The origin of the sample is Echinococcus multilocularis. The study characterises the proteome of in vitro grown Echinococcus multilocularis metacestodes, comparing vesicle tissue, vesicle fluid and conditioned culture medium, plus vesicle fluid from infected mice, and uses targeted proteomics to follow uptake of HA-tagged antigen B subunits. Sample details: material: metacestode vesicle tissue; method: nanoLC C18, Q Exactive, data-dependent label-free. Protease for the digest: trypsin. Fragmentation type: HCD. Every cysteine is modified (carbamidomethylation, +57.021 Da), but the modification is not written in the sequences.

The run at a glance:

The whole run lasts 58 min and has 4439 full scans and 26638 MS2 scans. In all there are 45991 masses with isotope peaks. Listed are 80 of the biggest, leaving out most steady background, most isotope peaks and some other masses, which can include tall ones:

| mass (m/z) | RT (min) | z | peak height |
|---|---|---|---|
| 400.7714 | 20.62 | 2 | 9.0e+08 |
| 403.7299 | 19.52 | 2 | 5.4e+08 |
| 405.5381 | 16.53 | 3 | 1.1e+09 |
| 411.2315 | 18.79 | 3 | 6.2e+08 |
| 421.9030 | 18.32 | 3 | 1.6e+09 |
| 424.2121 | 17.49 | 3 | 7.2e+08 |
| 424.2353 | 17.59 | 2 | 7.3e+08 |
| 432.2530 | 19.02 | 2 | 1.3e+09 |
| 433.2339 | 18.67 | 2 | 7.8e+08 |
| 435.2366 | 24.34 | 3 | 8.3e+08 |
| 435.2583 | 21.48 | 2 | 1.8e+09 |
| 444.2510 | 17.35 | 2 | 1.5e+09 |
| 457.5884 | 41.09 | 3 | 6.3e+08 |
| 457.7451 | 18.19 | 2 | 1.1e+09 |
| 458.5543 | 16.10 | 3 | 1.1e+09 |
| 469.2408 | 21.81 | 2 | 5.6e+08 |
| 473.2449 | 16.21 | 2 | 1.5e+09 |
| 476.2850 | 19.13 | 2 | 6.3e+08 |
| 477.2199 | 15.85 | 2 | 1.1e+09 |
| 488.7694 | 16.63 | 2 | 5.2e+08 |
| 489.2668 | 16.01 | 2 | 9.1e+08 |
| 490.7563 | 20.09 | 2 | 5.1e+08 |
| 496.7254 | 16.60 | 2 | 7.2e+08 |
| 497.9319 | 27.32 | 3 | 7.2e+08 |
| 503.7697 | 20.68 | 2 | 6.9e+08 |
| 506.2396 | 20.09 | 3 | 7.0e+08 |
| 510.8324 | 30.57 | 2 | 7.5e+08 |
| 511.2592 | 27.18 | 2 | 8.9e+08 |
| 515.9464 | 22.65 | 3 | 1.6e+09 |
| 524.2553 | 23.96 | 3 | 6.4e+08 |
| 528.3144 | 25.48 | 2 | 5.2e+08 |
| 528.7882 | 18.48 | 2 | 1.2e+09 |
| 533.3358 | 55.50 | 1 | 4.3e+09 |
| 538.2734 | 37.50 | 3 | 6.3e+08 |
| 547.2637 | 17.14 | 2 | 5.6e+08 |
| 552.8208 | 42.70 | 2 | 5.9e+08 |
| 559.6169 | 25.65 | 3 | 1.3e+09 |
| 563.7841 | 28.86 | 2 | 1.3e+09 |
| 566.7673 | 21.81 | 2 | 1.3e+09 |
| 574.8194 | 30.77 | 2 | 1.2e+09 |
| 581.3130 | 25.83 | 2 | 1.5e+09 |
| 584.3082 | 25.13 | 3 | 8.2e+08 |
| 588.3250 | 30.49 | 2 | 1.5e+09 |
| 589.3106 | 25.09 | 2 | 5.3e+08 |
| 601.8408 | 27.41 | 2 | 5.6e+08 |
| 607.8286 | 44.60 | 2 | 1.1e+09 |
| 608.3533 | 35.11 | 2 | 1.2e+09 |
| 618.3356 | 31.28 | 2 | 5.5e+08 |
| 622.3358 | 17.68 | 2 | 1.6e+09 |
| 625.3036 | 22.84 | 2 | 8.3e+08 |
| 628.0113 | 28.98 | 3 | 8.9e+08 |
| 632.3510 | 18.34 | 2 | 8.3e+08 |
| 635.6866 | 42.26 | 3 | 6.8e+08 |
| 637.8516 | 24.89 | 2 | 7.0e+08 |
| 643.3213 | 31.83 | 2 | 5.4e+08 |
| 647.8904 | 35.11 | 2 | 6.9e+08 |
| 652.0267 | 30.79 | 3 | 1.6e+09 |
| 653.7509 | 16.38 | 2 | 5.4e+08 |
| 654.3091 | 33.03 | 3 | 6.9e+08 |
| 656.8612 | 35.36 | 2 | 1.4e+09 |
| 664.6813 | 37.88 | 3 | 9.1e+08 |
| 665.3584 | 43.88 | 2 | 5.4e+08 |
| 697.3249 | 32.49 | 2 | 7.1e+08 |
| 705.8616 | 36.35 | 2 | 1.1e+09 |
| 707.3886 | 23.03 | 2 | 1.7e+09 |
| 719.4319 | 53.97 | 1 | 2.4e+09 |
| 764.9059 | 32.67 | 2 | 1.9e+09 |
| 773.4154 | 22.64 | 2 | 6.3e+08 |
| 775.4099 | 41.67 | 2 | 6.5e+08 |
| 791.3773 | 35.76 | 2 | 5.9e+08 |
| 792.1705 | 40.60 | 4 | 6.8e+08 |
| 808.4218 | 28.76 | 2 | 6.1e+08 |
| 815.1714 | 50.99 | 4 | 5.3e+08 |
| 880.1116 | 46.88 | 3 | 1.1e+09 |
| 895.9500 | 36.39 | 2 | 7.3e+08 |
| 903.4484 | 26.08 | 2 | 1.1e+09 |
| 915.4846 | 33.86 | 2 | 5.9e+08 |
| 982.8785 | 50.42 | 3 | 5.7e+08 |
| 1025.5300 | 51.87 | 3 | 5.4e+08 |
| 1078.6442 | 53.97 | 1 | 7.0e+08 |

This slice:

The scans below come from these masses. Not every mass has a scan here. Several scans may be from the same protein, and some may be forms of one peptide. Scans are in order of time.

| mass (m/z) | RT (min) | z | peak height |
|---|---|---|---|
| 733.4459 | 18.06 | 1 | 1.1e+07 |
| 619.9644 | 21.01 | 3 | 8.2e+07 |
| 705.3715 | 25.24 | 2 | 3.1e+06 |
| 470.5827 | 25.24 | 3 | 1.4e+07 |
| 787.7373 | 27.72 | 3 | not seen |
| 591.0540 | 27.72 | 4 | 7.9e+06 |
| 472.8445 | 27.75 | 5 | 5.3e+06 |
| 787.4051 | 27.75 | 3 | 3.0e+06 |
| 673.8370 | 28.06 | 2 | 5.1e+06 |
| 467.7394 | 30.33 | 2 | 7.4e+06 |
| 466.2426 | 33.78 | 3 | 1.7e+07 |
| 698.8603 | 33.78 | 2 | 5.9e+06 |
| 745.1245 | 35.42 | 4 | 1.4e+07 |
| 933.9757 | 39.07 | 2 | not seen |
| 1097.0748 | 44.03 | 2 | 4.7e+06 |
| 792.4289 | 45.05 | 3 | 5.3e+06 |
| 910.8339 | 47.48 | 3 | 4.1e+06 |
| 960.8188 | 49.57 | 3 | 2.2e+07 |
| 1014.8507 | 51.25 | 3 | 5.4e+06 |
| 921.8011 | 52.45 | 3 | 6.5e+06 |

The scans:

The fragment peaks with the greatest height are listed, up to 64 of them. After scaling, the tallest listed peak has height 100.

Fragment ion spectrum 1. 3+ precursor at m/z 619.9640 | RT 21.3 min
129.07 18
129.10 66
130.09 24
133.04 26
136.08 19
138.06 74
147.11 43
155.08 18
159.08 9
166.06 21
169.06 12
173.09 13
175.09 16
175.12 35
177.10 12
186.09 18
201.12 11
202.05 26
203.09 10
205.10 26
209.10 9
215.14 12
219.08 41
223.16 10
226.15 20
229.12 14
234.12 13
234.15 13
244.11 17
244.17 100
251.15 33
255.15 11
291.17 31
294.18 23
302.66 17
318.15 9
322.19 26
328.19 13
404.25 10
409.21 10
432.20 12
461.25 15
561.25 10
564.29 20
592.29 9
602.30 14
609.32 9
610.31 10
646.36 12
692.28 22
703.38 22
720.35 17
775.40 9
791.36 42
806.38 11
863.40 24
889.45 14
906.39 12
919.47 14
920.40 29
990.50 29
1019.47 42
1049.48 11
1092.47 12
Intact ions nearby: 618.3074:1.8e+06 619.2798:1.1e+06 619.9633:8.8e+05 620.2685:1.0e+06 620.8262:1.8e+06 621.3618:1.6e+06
Possible peptides: none found

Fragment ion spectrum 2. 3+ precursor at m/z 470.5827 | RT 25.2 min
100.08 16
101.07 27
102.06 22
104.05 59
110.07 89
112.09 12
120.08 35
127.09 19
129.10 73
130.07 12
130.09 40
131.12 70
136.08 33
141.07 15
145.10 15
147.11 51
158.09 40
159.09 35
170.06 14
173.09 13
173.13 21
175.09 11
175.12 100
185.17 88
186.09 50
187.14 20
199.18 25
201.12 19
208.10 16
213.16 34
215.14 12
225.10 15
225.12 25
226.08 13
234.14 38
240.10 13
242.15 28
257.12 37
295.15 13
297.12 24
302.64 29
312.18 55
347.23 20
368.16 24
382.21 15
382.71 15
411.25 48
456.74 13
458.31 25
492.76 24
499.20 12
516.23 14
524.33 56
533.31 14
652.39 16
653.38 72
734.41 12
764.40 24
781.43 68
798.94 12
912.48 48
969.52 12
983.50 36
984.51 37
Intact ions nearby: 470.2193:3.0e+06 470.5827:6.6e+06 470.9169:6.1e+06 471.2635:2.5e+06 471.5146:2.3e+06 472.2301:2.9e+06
Possible peptides:
#1 LQNAAMQELVHR (99%)
Fragment ions: 101.07: immonium Q, 102.06: immonium E, 104.05: immonium M, 110.07: immonium H, 112.09: immonium R-NH3, 158.09: y_1-NH3+, 175.12: y_1+, 185.17: int. LV-CO, 186.09: int. NA, 213.16: int. LV, 225.12: b_2-NH3+, 242.15: b_2+, 257.12: int. NAA, 295.15: y_2-NH3+, 312.18: y_2+, 382.21: y_6-H2O++, 382.71: y_6-NH3++, 411.25: y_3+, 456.74: y_7++, 524.33: y_4+, 653.38: y_5+, 764.40: y_6-NH3+, 781.43: y_6+, 912.48: y_7+, 983.50: y_8+, 984.51: y_8+ iso1

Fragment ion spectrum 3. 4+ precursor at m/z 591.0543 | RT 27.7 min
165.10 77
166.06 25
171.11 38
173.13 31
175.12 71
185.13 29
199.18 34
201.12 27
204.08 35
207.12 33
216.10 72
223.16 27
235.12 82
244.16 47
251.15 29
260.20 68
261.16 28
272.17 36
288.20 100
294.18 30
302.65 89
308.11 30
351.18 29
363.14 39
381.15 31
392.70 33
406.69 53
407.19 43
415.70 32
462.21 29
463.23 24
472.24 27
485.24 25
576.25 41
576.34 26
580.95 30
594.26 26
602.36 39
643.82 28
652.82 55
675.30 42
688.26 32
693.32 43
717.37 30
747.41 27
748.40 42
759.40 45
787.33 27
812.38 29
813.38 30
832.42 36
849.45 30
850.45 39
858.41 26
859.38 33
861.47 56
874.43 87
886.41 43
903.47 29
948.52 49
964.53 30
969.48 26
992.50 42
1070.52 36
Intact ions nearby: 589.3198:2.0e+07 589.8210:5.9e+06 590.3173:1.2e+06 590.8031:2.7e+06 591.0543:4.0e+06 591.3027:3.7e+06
Possible peptides:
#1 ENHVNVHIIPHTHDDVGWLK picked at isotope +1 (99%)
Fragment ions: 216.10: a_2+, 260.20: y_2+, 351.18: int. NHV, 363.14: b_3-H2O+, 381.15: b_3+, 406.69: b_7-H2O++, 407.19: b_7-NH3++, 415.70: b_7++, 462.21: b_4-H2O+, 463.23: b_8-H2O++, 472.24: b_8++, 485.24: y_8++, 576.25: b_5-H2O+, 594.26: b_5+, 602.36: y_5+, 643.82: y_11-H2O++, 652.82: y_11++, 693.32: b_6+, 812.38: b_7-H2O+, 813.38: b_7-NH3+, 832.42: y_7+, 969.48: y_8+, 1070.52: y_9+

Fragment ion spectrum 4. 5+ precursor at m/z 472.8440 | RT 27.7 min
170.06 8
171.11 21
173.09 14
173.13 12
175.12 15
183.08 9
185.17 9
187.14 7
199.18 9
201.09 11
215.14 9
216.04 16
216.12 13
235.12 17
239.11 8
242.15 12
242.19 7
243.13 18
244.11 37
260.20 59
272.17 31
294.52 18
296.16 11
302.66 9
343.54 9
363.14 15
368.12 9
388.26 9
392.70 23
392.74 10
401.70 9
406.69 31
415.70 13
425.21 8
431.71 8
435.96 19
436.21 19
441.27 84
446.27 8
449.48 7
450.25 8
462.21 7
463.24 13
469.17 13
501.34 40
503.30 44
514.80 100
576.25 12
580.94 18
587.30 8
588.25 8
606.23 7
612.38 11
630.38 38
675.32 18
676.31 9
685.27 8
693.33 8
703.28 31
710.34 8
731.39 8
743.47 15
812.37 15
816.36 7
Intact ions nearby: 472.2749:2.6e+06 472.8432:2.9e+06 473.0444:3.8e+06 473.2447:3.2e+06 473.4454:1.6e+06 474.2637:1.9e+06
Possible peptides:
#1 ENHVNVHIIPHTHDDVGWLK (90%)
Fragment ions: 242.19: y_2-H2O+, 260.20: y_2+, 363.14: b_3-H2O+, 368.12: int. HDD, 406.69: b_7-H2O++, 415.70: b_7++, 446.27: y_3+, 450.25: int. HVNV, 462.21: b_4-H2O+, 463.24: b_8-H2O++, 469.17: int. THDD, 503.30: y_4+, 576.25: b_5-H2O+, 675.32: b_6-H2O+, 676.31: b_6-NH3+, 693.33: b_6+, 703.28: int. PHTHDD, 812.37: b_7-H2O+

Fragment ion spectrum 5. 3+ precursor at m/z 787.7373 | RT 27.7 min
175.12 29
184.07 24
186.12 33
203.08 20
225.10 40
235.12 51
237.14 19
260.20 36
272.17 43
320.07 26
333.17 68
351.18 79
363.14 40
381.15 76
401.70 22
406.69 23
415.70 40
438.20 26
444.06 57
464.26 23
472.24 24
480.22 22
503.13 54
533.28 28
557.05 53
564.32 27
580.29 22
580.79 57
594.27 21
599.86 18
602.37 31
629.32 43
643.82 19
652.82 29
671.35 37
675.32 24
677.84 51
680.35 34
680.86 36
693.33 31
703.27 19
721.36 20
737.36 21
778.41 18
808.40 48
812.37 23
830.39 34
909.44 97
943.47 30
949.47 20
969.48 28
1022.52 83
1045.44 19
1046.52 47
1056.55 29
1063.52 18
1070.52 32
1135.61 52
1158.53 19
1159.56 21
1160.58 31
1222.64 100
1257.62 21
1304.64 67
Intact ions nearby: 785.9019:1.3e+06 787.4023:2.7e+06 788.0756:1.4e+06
Possible peptides:
#1 ENHVNVHIIPHTHDDVGWLK picked at isotope +1 (99%)
Fragment ions: 260.20: y_2+, 351.18: int. NHV, 363.14: b_3-H2O+, 381.15: b_3+, 406.69: b_7-H2O++, 415.70: b_7++, 464.26: int. NVHI, 472.24: b_8++, 480.22: b_4+, 594.27: b_5+, 602.37: y_5+, 643.82: y_11-H2O++, 652.82: y_11++, 675.32: b_6-H2O+, 693.33: b_6+, 812.37: b_7-H2O+, 830.39: b_7+, 943.47: b_8+, 969.48: y_8+, 1056.55: b_9+, 1070.52: y_9+, 1135.61: b_10-H2O+, 1304.64: y_11+

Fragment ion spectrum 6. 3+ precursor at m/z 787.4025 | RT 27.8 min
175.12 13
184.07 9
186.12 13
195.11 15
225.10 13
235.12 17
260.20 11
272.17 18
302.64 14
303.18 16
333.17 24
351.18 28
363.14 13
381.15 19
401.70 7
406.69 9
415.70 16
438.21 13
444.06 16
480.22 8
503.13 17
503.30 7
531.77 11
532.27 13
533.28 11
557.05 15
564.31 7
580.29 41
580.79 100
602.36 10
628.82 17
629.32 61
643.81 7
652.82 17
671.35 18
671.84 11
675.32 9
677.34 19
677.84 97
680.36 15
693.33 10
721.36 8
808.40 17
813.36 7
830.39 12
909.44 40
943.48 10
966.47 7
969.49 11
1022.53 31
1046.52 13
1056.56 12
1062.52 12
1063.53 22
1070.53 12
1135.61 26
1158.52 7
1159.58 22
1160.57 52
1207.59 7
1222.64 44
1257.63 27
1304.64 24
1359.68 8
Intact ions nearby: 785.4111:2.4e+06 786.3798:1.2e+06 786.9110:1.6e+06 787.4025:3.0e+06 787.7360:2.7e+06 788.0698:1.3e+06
The same neutral mass as scan 4, at another charge and at about the same time. Shared peaks include that scan's b_6+, b_7++, y_2+ and y_4+.
Possible peptides:
#1 ENHVNVHIIPHTHDDVGWLK (99%)
Fragment ions: 260.20: y_2+, 351.18: int. NHV, 363.14: b_3-H2O+, 381.15: b_3+, 406.69: b_7-H2O++, 415.70: b_7++, 480.22: b_4+, 503.30: y_4+, 602.36: y_5+, 643.81: y_11-H2O++, 652.82: y_11++, 675.32: b_6-H2O+, 693.33: b_6+, 813.36: b_7-NH3+, 830.39: b_7+, 943.48: b_8+, 1056.56: b_9+, 1070.53: y_9+, 1135.61: b_10-H2O+, 1207.59: y_10+, 1304.64: y_11+

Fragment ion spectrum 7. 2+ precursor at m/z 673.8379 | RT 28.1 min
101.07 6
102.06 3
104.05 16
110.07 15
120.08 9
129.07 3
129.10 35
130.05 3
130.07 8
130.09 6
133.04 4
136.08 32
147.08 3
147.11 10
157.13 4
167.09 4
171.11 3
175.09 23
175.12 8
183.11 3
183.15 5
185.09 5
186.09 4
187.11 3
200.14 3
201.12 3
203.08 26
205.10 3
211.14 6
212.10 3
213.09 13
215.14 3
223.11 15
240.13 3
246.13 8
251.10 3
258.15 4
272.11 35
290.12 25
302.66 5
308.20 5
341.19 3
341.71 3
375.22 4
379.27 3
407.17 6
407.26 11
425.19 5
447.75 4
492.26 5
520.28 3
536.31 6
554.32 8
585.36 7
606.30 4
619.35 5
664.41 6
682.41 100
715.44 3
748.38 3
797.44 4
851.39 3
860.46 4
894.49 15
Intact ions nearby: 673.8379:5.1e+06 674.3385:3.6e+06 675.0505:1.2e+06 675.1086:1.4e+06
Possible peptides:
#1 MASYPDPPLVEK (99%)
Fragment ions: 102.06: immonium E, 104.05: immonium M, 129.10: y_1-H2O+, 130.09: y_1-NH3+, 136.08: immonium Y, 147.11: y_1+, 175.09: a_2+, 183.15: int. PL-CO, 185.09: int. PD-CO, 203.08: b_2+, 211.14: int. PL, 213.09: int. PD, 223.11: int. SY-CO, 251.10: int. SY, 258.15: y_2-H2O+, 272.11: b_3-H2O+, 290.12: b_3+, 308.20: int. PPL, 341.71: y_6++, 375.22: y_3+, 407.26: int. PPLV, 447.75: y_8++, 520.28: y_9-H2O++, 536.31: int. PPLVE, 585.36: y_5+, 619.35: int. PDPPLV, 664.41: y_6-H2O+, 682.41: y_6+, 797.44: y_7+, 894.49: y_8+

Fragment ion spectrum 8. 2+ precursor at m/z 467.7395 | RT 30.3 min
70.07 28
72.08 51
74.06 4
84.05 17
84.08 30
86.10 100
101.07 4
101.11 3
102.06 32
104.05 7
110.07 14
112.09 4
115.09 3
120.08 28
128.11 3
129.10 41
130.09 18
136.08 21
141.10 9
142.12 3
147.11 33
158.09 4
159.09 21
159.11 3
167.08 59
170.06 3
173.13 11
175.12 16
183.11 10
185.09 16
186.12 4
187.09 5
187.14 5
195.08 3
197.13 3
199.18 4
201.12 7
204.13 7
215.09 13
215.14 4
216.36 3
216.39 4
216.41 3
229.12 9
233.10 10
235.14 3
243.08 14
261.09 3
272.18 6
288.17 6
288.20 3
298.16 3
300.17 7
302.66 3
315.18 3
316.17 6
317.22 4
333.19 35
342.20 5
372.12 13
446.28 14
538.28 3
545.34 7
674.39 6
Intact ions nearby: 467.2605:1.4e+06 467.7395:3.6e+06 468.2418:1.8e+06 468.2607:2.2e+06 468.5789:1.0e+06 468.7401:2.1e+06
Possible peptides:
#1 EMEVLWK (99%)
Fragment ions: 72.08: immonium V, 84.05: immonium E-H2O, 84.08: immonium K-NH3, 86.10: immonium L/I, 101.11: immonium K, 102.06: a_1+, 104.05: immonium M, 129.10: y_1-H2O+, 130.09: y_1-NH3+, 147.11: y_1+, 159.09: immonium W, 201.12: int. EV-CO, 229.12: int. EV, 233.10: a_2+, 243.08: b_2-H2O+, 261.09: b_2+, 272.18: int. LW-CO, 300.17: int. LW, 315.18: y_2-H2O+, 316.17: y_2-NH3+, 333.19: y_2+, 342.20: int. EVL, 372.12: b_3-H2O+, 446.28: y_3+, 545.34: y_4+, 674.39: y_5+

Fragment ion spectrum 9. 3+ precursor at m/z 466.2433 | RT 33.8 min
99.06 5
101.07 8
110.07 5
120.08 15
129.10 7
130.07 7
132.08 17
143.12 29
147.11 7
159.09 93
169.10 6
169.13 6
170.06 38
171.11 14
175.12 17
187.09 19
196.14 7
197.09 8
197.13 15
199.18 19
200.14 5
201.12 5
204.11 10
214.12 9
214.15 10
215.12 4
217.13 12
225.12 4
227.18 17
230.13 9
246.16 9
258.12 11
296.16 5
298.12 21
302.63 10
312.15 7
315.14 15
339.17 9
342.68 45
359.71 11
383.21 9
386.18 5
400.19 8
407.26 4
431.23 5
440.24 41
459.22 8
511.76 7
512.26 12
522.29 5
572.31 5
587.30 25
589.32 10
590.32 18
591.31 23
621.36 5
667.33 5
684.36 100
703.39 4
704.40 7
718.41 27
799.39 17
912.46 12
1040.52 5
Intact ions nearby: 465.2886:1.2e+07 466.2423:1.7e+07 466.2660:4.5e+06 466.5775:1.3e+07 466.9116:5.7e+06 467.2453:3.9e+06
Possible peptides:
#1 VAWQIDPFGHAR (99%)
Fragment ions: 101.07: immonium Q, 110.07: immonium H, 120.08: immonium F, 143.12: a_2+, 159.09: immonium W, 171.11: b_2+, 175.12: y_1+, 230.13: int. AW-CO, 246.16: y_2+, 258.12: int. AW, 315.14: int. WQ, 342.68: y_6++, 383.21: y_3+, 386.18: int. AWQ, 400.19: y_7++, 440.24: y_4+, 511.76: y_9-H2O++, 512.26: y_9-NH3++, 587.30: y_5+, 667.33: y_6-NH3+, 684.36: y_6+, 799.39: y_7+, 912.46: y_8+, 1040.52: y_9+

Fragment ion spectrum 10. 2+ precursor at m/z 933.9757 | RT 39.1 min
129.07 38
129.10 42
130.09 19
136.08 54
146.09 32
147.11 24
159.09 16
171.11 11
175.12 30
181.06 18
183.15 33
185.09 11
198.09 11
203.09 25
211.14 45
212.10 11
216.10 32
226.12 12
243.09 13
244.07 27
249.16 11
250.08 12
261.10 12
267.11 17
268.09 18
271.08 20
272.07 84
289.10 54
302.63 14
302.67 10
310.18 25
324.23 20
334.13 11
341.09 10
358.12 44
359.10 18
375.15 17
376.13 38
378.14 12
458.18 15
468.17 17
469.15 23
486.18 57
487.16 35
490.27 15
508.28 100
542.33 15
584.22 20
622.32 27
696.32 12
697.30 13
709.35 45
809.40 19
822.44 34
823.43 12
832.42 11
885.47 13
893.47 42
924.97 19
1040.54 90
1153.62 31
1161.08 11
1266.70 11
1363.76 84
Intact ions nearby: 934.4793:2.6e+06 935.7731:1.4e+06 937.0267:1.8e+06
Possible peptides:
#1 QCSQPLIFALSNPTYK (99%)
Fragment ions: 129.10: y_1-H2O+, 130.09: y_1-NH3+, 136.08: immonium Y, 147.11: y_1+, 183.15: int. PL-CO, 198.09: int. SQ-H2O, 211.14: int. PL, 212.10: int. NP, 216.10: int. SQ, 226.12: int. QP, 261.10: a_2+, 271.08: b_2-H2O+, 272.07: b_2-NH3+, 289.10: b_2+, 310.18: y_2+, 324.23: int. PLI, 358.12: b_3-H2O+, 359.10: b_3-NH3+, 376.13: b_3+, 486.18: b_4-H2O+, 487.16: b_4-NH3+, 490.27: y_4-H2O+, 508.28: y_4+, 542.33: int. PLIFA, 584.22: b_5-NH3+, 622.32: y_5+, 696.32: b_6-H2O+, 697.30: b_6-NH3+, 709.35: y_6+, 809.40: b_7-H2O+, 822.44: y_7+, 893.47: y_8+, 924.97: precursor-H2O++, 1040.54: y_9+, 1153.62: y_10+, 1266.70: y_11+, 1363.76: y_12+

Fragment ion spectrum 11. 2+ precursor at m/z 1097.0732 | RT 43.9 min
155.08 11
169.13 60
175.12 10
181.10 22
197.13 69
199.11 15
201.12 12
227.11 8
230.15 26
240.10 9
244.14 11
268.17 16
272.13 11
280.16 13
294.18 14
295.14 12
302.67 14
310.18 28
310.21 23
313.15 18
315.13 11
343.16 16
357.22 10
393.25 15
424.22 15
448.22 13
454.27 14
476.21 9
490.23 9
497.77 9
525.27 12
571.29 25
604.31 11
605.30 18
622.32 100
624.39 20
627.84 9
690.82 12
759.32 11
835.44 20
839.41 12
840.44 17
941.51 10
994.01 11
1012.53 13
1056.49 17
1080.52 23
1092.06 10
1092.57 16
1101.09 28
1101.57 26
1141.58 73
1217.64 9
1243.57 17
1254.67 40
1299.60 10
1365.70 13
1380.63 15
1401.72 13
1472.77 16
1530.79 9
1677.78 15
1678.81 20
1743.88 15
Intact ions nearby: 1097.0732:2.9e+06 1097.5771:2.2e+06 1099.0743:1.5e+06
Possible peptides: unassigned

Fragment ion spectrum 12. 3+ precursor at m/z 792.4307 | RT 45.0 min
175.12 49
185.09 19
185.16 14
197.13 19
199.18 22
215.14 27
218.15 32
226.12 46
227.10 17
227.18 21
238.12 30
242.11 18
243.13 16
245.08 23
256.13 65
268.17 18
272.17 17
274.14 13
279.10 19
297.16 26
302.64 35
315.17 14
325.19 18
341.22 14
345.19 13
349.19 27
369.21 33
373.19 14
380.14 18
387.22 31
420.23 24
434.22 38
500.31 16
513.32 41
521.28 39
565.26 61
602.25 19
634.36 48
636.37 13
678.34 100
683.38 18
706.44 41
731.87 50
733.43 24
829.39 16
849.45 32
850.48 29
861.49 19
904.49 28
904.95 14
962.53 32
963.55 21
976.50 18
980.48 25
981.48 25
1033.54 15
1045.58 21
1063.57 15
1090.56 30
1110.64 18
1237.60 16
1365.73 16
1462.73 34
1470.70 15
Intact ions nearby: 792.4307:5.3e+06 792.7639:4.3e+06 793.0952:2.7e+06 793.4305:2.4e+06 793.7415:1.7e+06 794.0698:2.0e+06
Possible peptides:
#1 ATTLIGASVVPGAFNDQVLTAMAK (99%)
Fragment ions: 218.15: y_2+, 226.12: int. PGA, 256.13: b_3-H2O+, 274.14: b_3+, 315.17: int. GASV, 325.19: int. VPGA, 341.22: int. QVL, 349.19: y_3+, 369.21: b_4-H2O+, 387.22: b_4+, 420.23: y_4+, 500.31: b_5+, 521.28: y_5+, 634.36: y_6+, 731.87: y_14++, 733.43: y_7+, 861.49: y_8+, 976.50: y_9+, 1090.56: y_10+, 1462.73: y_14+
Apparently also in the isolation window: ILIHNEELTYDELILMMQR (3+, m/z 792.08): 175.12: y_1+, 227.18: b_2+, 434.22: y_3+, 565.26: y_4+, 678.34: y_5+, 849.45: b_7+, 962.53: b_8+, 1063.57: b_9+, 1470.70: b_12+

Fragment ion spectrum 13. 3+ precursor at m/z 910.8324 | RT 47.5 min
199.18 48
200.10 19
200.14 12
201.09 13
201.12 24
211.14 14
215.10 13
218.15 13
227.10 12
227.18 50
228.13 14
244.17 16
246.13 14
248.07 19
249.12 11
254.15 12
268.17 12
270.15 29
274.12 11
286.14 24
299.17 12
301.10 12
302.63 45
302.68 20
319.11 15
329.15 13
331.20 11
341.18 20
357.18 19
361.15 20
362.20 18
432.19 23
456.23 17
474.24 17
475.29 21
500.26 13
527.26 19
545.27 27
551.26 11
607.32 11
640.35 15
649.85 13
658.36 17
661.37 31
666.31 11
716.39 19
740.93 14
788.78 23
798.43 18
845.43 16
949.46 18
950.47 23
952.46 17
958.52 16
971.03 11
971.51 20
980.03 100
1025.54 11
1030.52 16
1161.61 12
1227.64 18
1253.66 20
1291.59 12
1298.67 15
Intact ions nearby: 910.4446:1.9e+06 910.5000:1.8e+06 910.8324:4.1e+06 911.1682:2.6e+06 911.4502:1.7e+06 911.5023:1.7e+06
Possible peptides: not identified

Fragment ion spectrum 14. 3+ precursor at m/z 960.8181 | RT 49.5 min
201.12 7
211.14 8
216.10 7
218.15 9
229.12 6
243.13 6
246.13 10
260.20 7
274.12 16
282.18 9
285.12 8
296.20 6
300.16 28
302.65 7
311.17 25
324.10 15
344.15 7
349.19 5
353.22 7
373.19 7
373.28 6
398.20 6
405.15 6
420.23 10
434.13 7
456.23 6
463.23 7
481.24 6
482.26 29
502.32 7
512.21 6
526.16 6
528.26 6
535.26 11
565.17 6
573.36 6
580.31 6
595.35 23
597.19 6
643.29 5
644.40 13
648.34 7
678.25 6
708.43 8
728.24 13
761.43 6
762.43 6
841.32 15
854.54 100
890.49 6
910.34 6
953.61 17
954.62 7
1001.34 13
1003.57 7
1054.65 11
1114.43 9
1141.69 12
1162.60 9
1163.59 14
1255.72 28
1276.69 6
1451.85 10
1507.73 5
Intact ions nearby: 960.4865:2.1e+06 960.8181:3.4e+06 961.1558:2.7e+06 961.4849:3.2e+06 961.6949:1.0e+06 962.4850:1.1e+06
Possible peptides: not identified

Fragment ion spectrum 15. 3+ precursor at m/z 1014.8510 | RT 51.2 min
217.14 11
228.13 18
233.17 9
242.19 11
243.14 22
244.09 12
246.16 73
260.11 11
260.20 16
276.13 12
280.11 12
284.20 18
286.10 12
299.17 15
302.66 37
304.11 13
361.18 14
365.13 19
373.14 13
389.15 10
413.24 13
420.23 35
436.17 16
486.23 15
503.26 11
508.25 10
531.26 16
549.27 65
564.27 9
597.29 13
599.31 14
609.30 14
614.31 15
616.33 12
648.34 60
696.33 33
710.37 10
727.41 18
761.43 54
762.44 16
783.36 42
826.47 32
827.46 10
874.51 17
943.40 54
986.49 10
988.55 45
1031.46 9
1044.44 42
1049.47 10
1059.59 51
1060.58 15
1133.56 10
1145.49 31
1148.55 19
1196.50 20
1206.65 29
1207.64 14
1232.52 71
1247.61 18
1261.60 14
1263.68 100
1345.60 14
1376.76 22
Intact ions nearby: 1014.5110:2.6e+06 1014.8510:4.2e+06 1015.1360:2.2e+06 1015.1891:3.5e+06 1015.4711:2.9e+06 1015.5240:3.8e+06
Possible peptides:
#1 LKEENIVCFGAGESMIGFANLLVECLK picked at isotope +1 (90%)
Fragment ions: 228.13: int. NI, 242.19: b_2+, 244.09: int. EN, 260.11: int. VC, 260.20: y_2+, 276.13: int. FGA, 299.17: int. ANL, 365.13: int. CFG, 373.14: int. EEN, 389.15: int. VEC, 420.23: y_3+, 436.17: int. CFGA, 531.26: y_4-H2O+, 549.27: y_4+, 597.29: b_5-NH3+, 614.31: b_5+, 648.34: y_5+, 710.37: b_6-NH3+, 761.43: y_6+, 826.47: b_7+, 874.51: y_7+, 986.49: b_8+, 988.55: y_8+, 1059.59: y_9+, 1133.56: b_9+, 1206.65: y_10+, 1263.68: y_11+, 1376.76: y_12+

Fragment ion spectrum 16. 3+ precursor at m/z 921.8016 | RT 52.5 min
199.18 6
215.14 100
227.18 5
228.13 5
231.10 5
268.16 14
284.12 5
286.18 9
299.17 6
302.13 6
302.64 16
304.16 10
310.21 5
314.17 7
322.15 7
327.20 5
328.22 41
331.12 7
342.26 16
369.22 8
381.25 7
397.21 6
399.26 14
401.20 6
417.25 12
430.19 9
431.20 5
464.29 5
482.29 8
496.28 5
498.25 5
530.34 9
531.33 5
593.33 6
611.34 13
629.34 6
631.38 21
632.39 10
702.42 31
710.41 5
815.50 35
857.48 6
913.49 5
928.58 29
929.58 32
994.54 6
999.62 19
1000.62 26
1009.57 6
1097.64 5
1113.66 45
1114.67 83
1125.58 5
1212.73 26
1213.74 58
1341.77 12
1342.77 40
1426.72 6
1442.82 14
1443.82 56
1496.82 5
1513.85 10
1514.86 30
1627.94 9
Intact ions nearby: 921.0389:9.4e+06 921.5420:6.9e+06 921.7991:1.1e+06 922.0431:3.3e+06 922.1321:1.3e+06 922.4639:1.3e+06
Possible peptides:
#1 WYQTAAVQYILDSVMHALSLNPSR (60%)
#2 something unlisted (40%)
Fragment ions: 322.15: a_2+, 857.48: y_8+, 994.54: y_9+, 1125.58: y_10+, 1426.72: y_13+

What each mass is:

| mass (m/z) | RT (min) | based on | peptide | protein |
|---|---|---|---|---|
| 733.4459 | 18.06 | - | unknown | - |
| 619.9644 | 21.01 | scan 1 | unknown | - |
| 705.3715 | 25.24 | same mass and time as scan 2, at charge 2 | LQNAAMQELVHR | Alpha-mannosidase (A0A068Y4U0) |
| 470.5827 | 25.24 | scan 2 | LQNAAMQELVHR | Alpha-mannosidase (A0A068Y4U0) |
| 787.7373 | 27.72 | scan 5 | ENHVNVHIIPHTHDDVGWLK picked at isotope +1 | Alpha-mannosidase (A0A068Y4U0) |
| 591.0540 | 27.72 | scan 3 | ENHVNVHIIPHTHDDVGWLK picked at isotope +1 | Alpha-mannosidase (A0A068Y4U0) |
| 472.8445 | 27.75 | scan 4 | ENHVNVHIIPHTHDDVGWLK | Alpha-mannosidase (A0A068Y4U0) |
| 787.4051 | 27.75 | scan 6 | ENHVNVHIIPHTHDDVGWLK | Alpha-mannosidase (A0A068Y4U0) |
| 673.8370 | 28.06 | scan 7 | MASYPDPPLVEK | Malic enzyme (A0A068YNF1) |
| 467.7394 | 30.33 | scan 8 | EMEVLWK | Alpha-mannosidase (A0A068Y4U0) |
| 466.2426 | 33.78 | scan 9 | VAWQIDPFGHAR | Alpha-mannosidase (A0A068Y4U0) |
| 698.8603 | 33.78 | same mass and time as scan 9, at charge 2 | VAWQIDPFGHAR | Alpha-mannosidase (A0A068Y4U0) |
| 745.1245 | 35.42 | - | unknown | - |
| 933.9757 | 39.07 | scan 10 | QCSQPLIFALSNPTYK | Malic enzyme (A0A068YNF1) |
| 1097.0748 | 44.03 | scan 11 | unknown | - |
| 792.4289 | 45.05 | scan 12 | ATTLIGASVVPGAFNDQVLTAMAK | Malic enzyme (A0A068YNF1) |
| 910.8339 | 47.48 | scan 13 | unknown | - |
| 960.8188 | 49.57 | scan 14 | unknown | - |
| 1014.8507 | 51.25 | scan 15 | LKEENIVCFGAGESMIGFANLLVECLK picked at isotope +1 | Malic enzyme (A0A068YNF1) |
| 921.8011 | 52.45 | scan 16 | WYQTAAVQYILDSVMHALSLNPSR (uncertain) | Alpha-mannosidase (A0A068Y4U0), if the peptide is right |

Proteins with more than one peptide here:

- Scans 2, 3, 4, 5, 6, 8 and 9: 4 peptides of Alpha-mannosidase (EmuJ_000704400, A0A068Y4U0). These scans cover residues 31-50, 101-112, 162-173 and 205-211 of its 1041 residues. Scan 16 may belong here too.
- Scans 7, 10, 12 and 15: 4 peptides of Malic enzyme (EmuJ_001145700, A0A068YNF1). These scans cover residues 356-382, 443-482 and 628-639 of its 643 residues.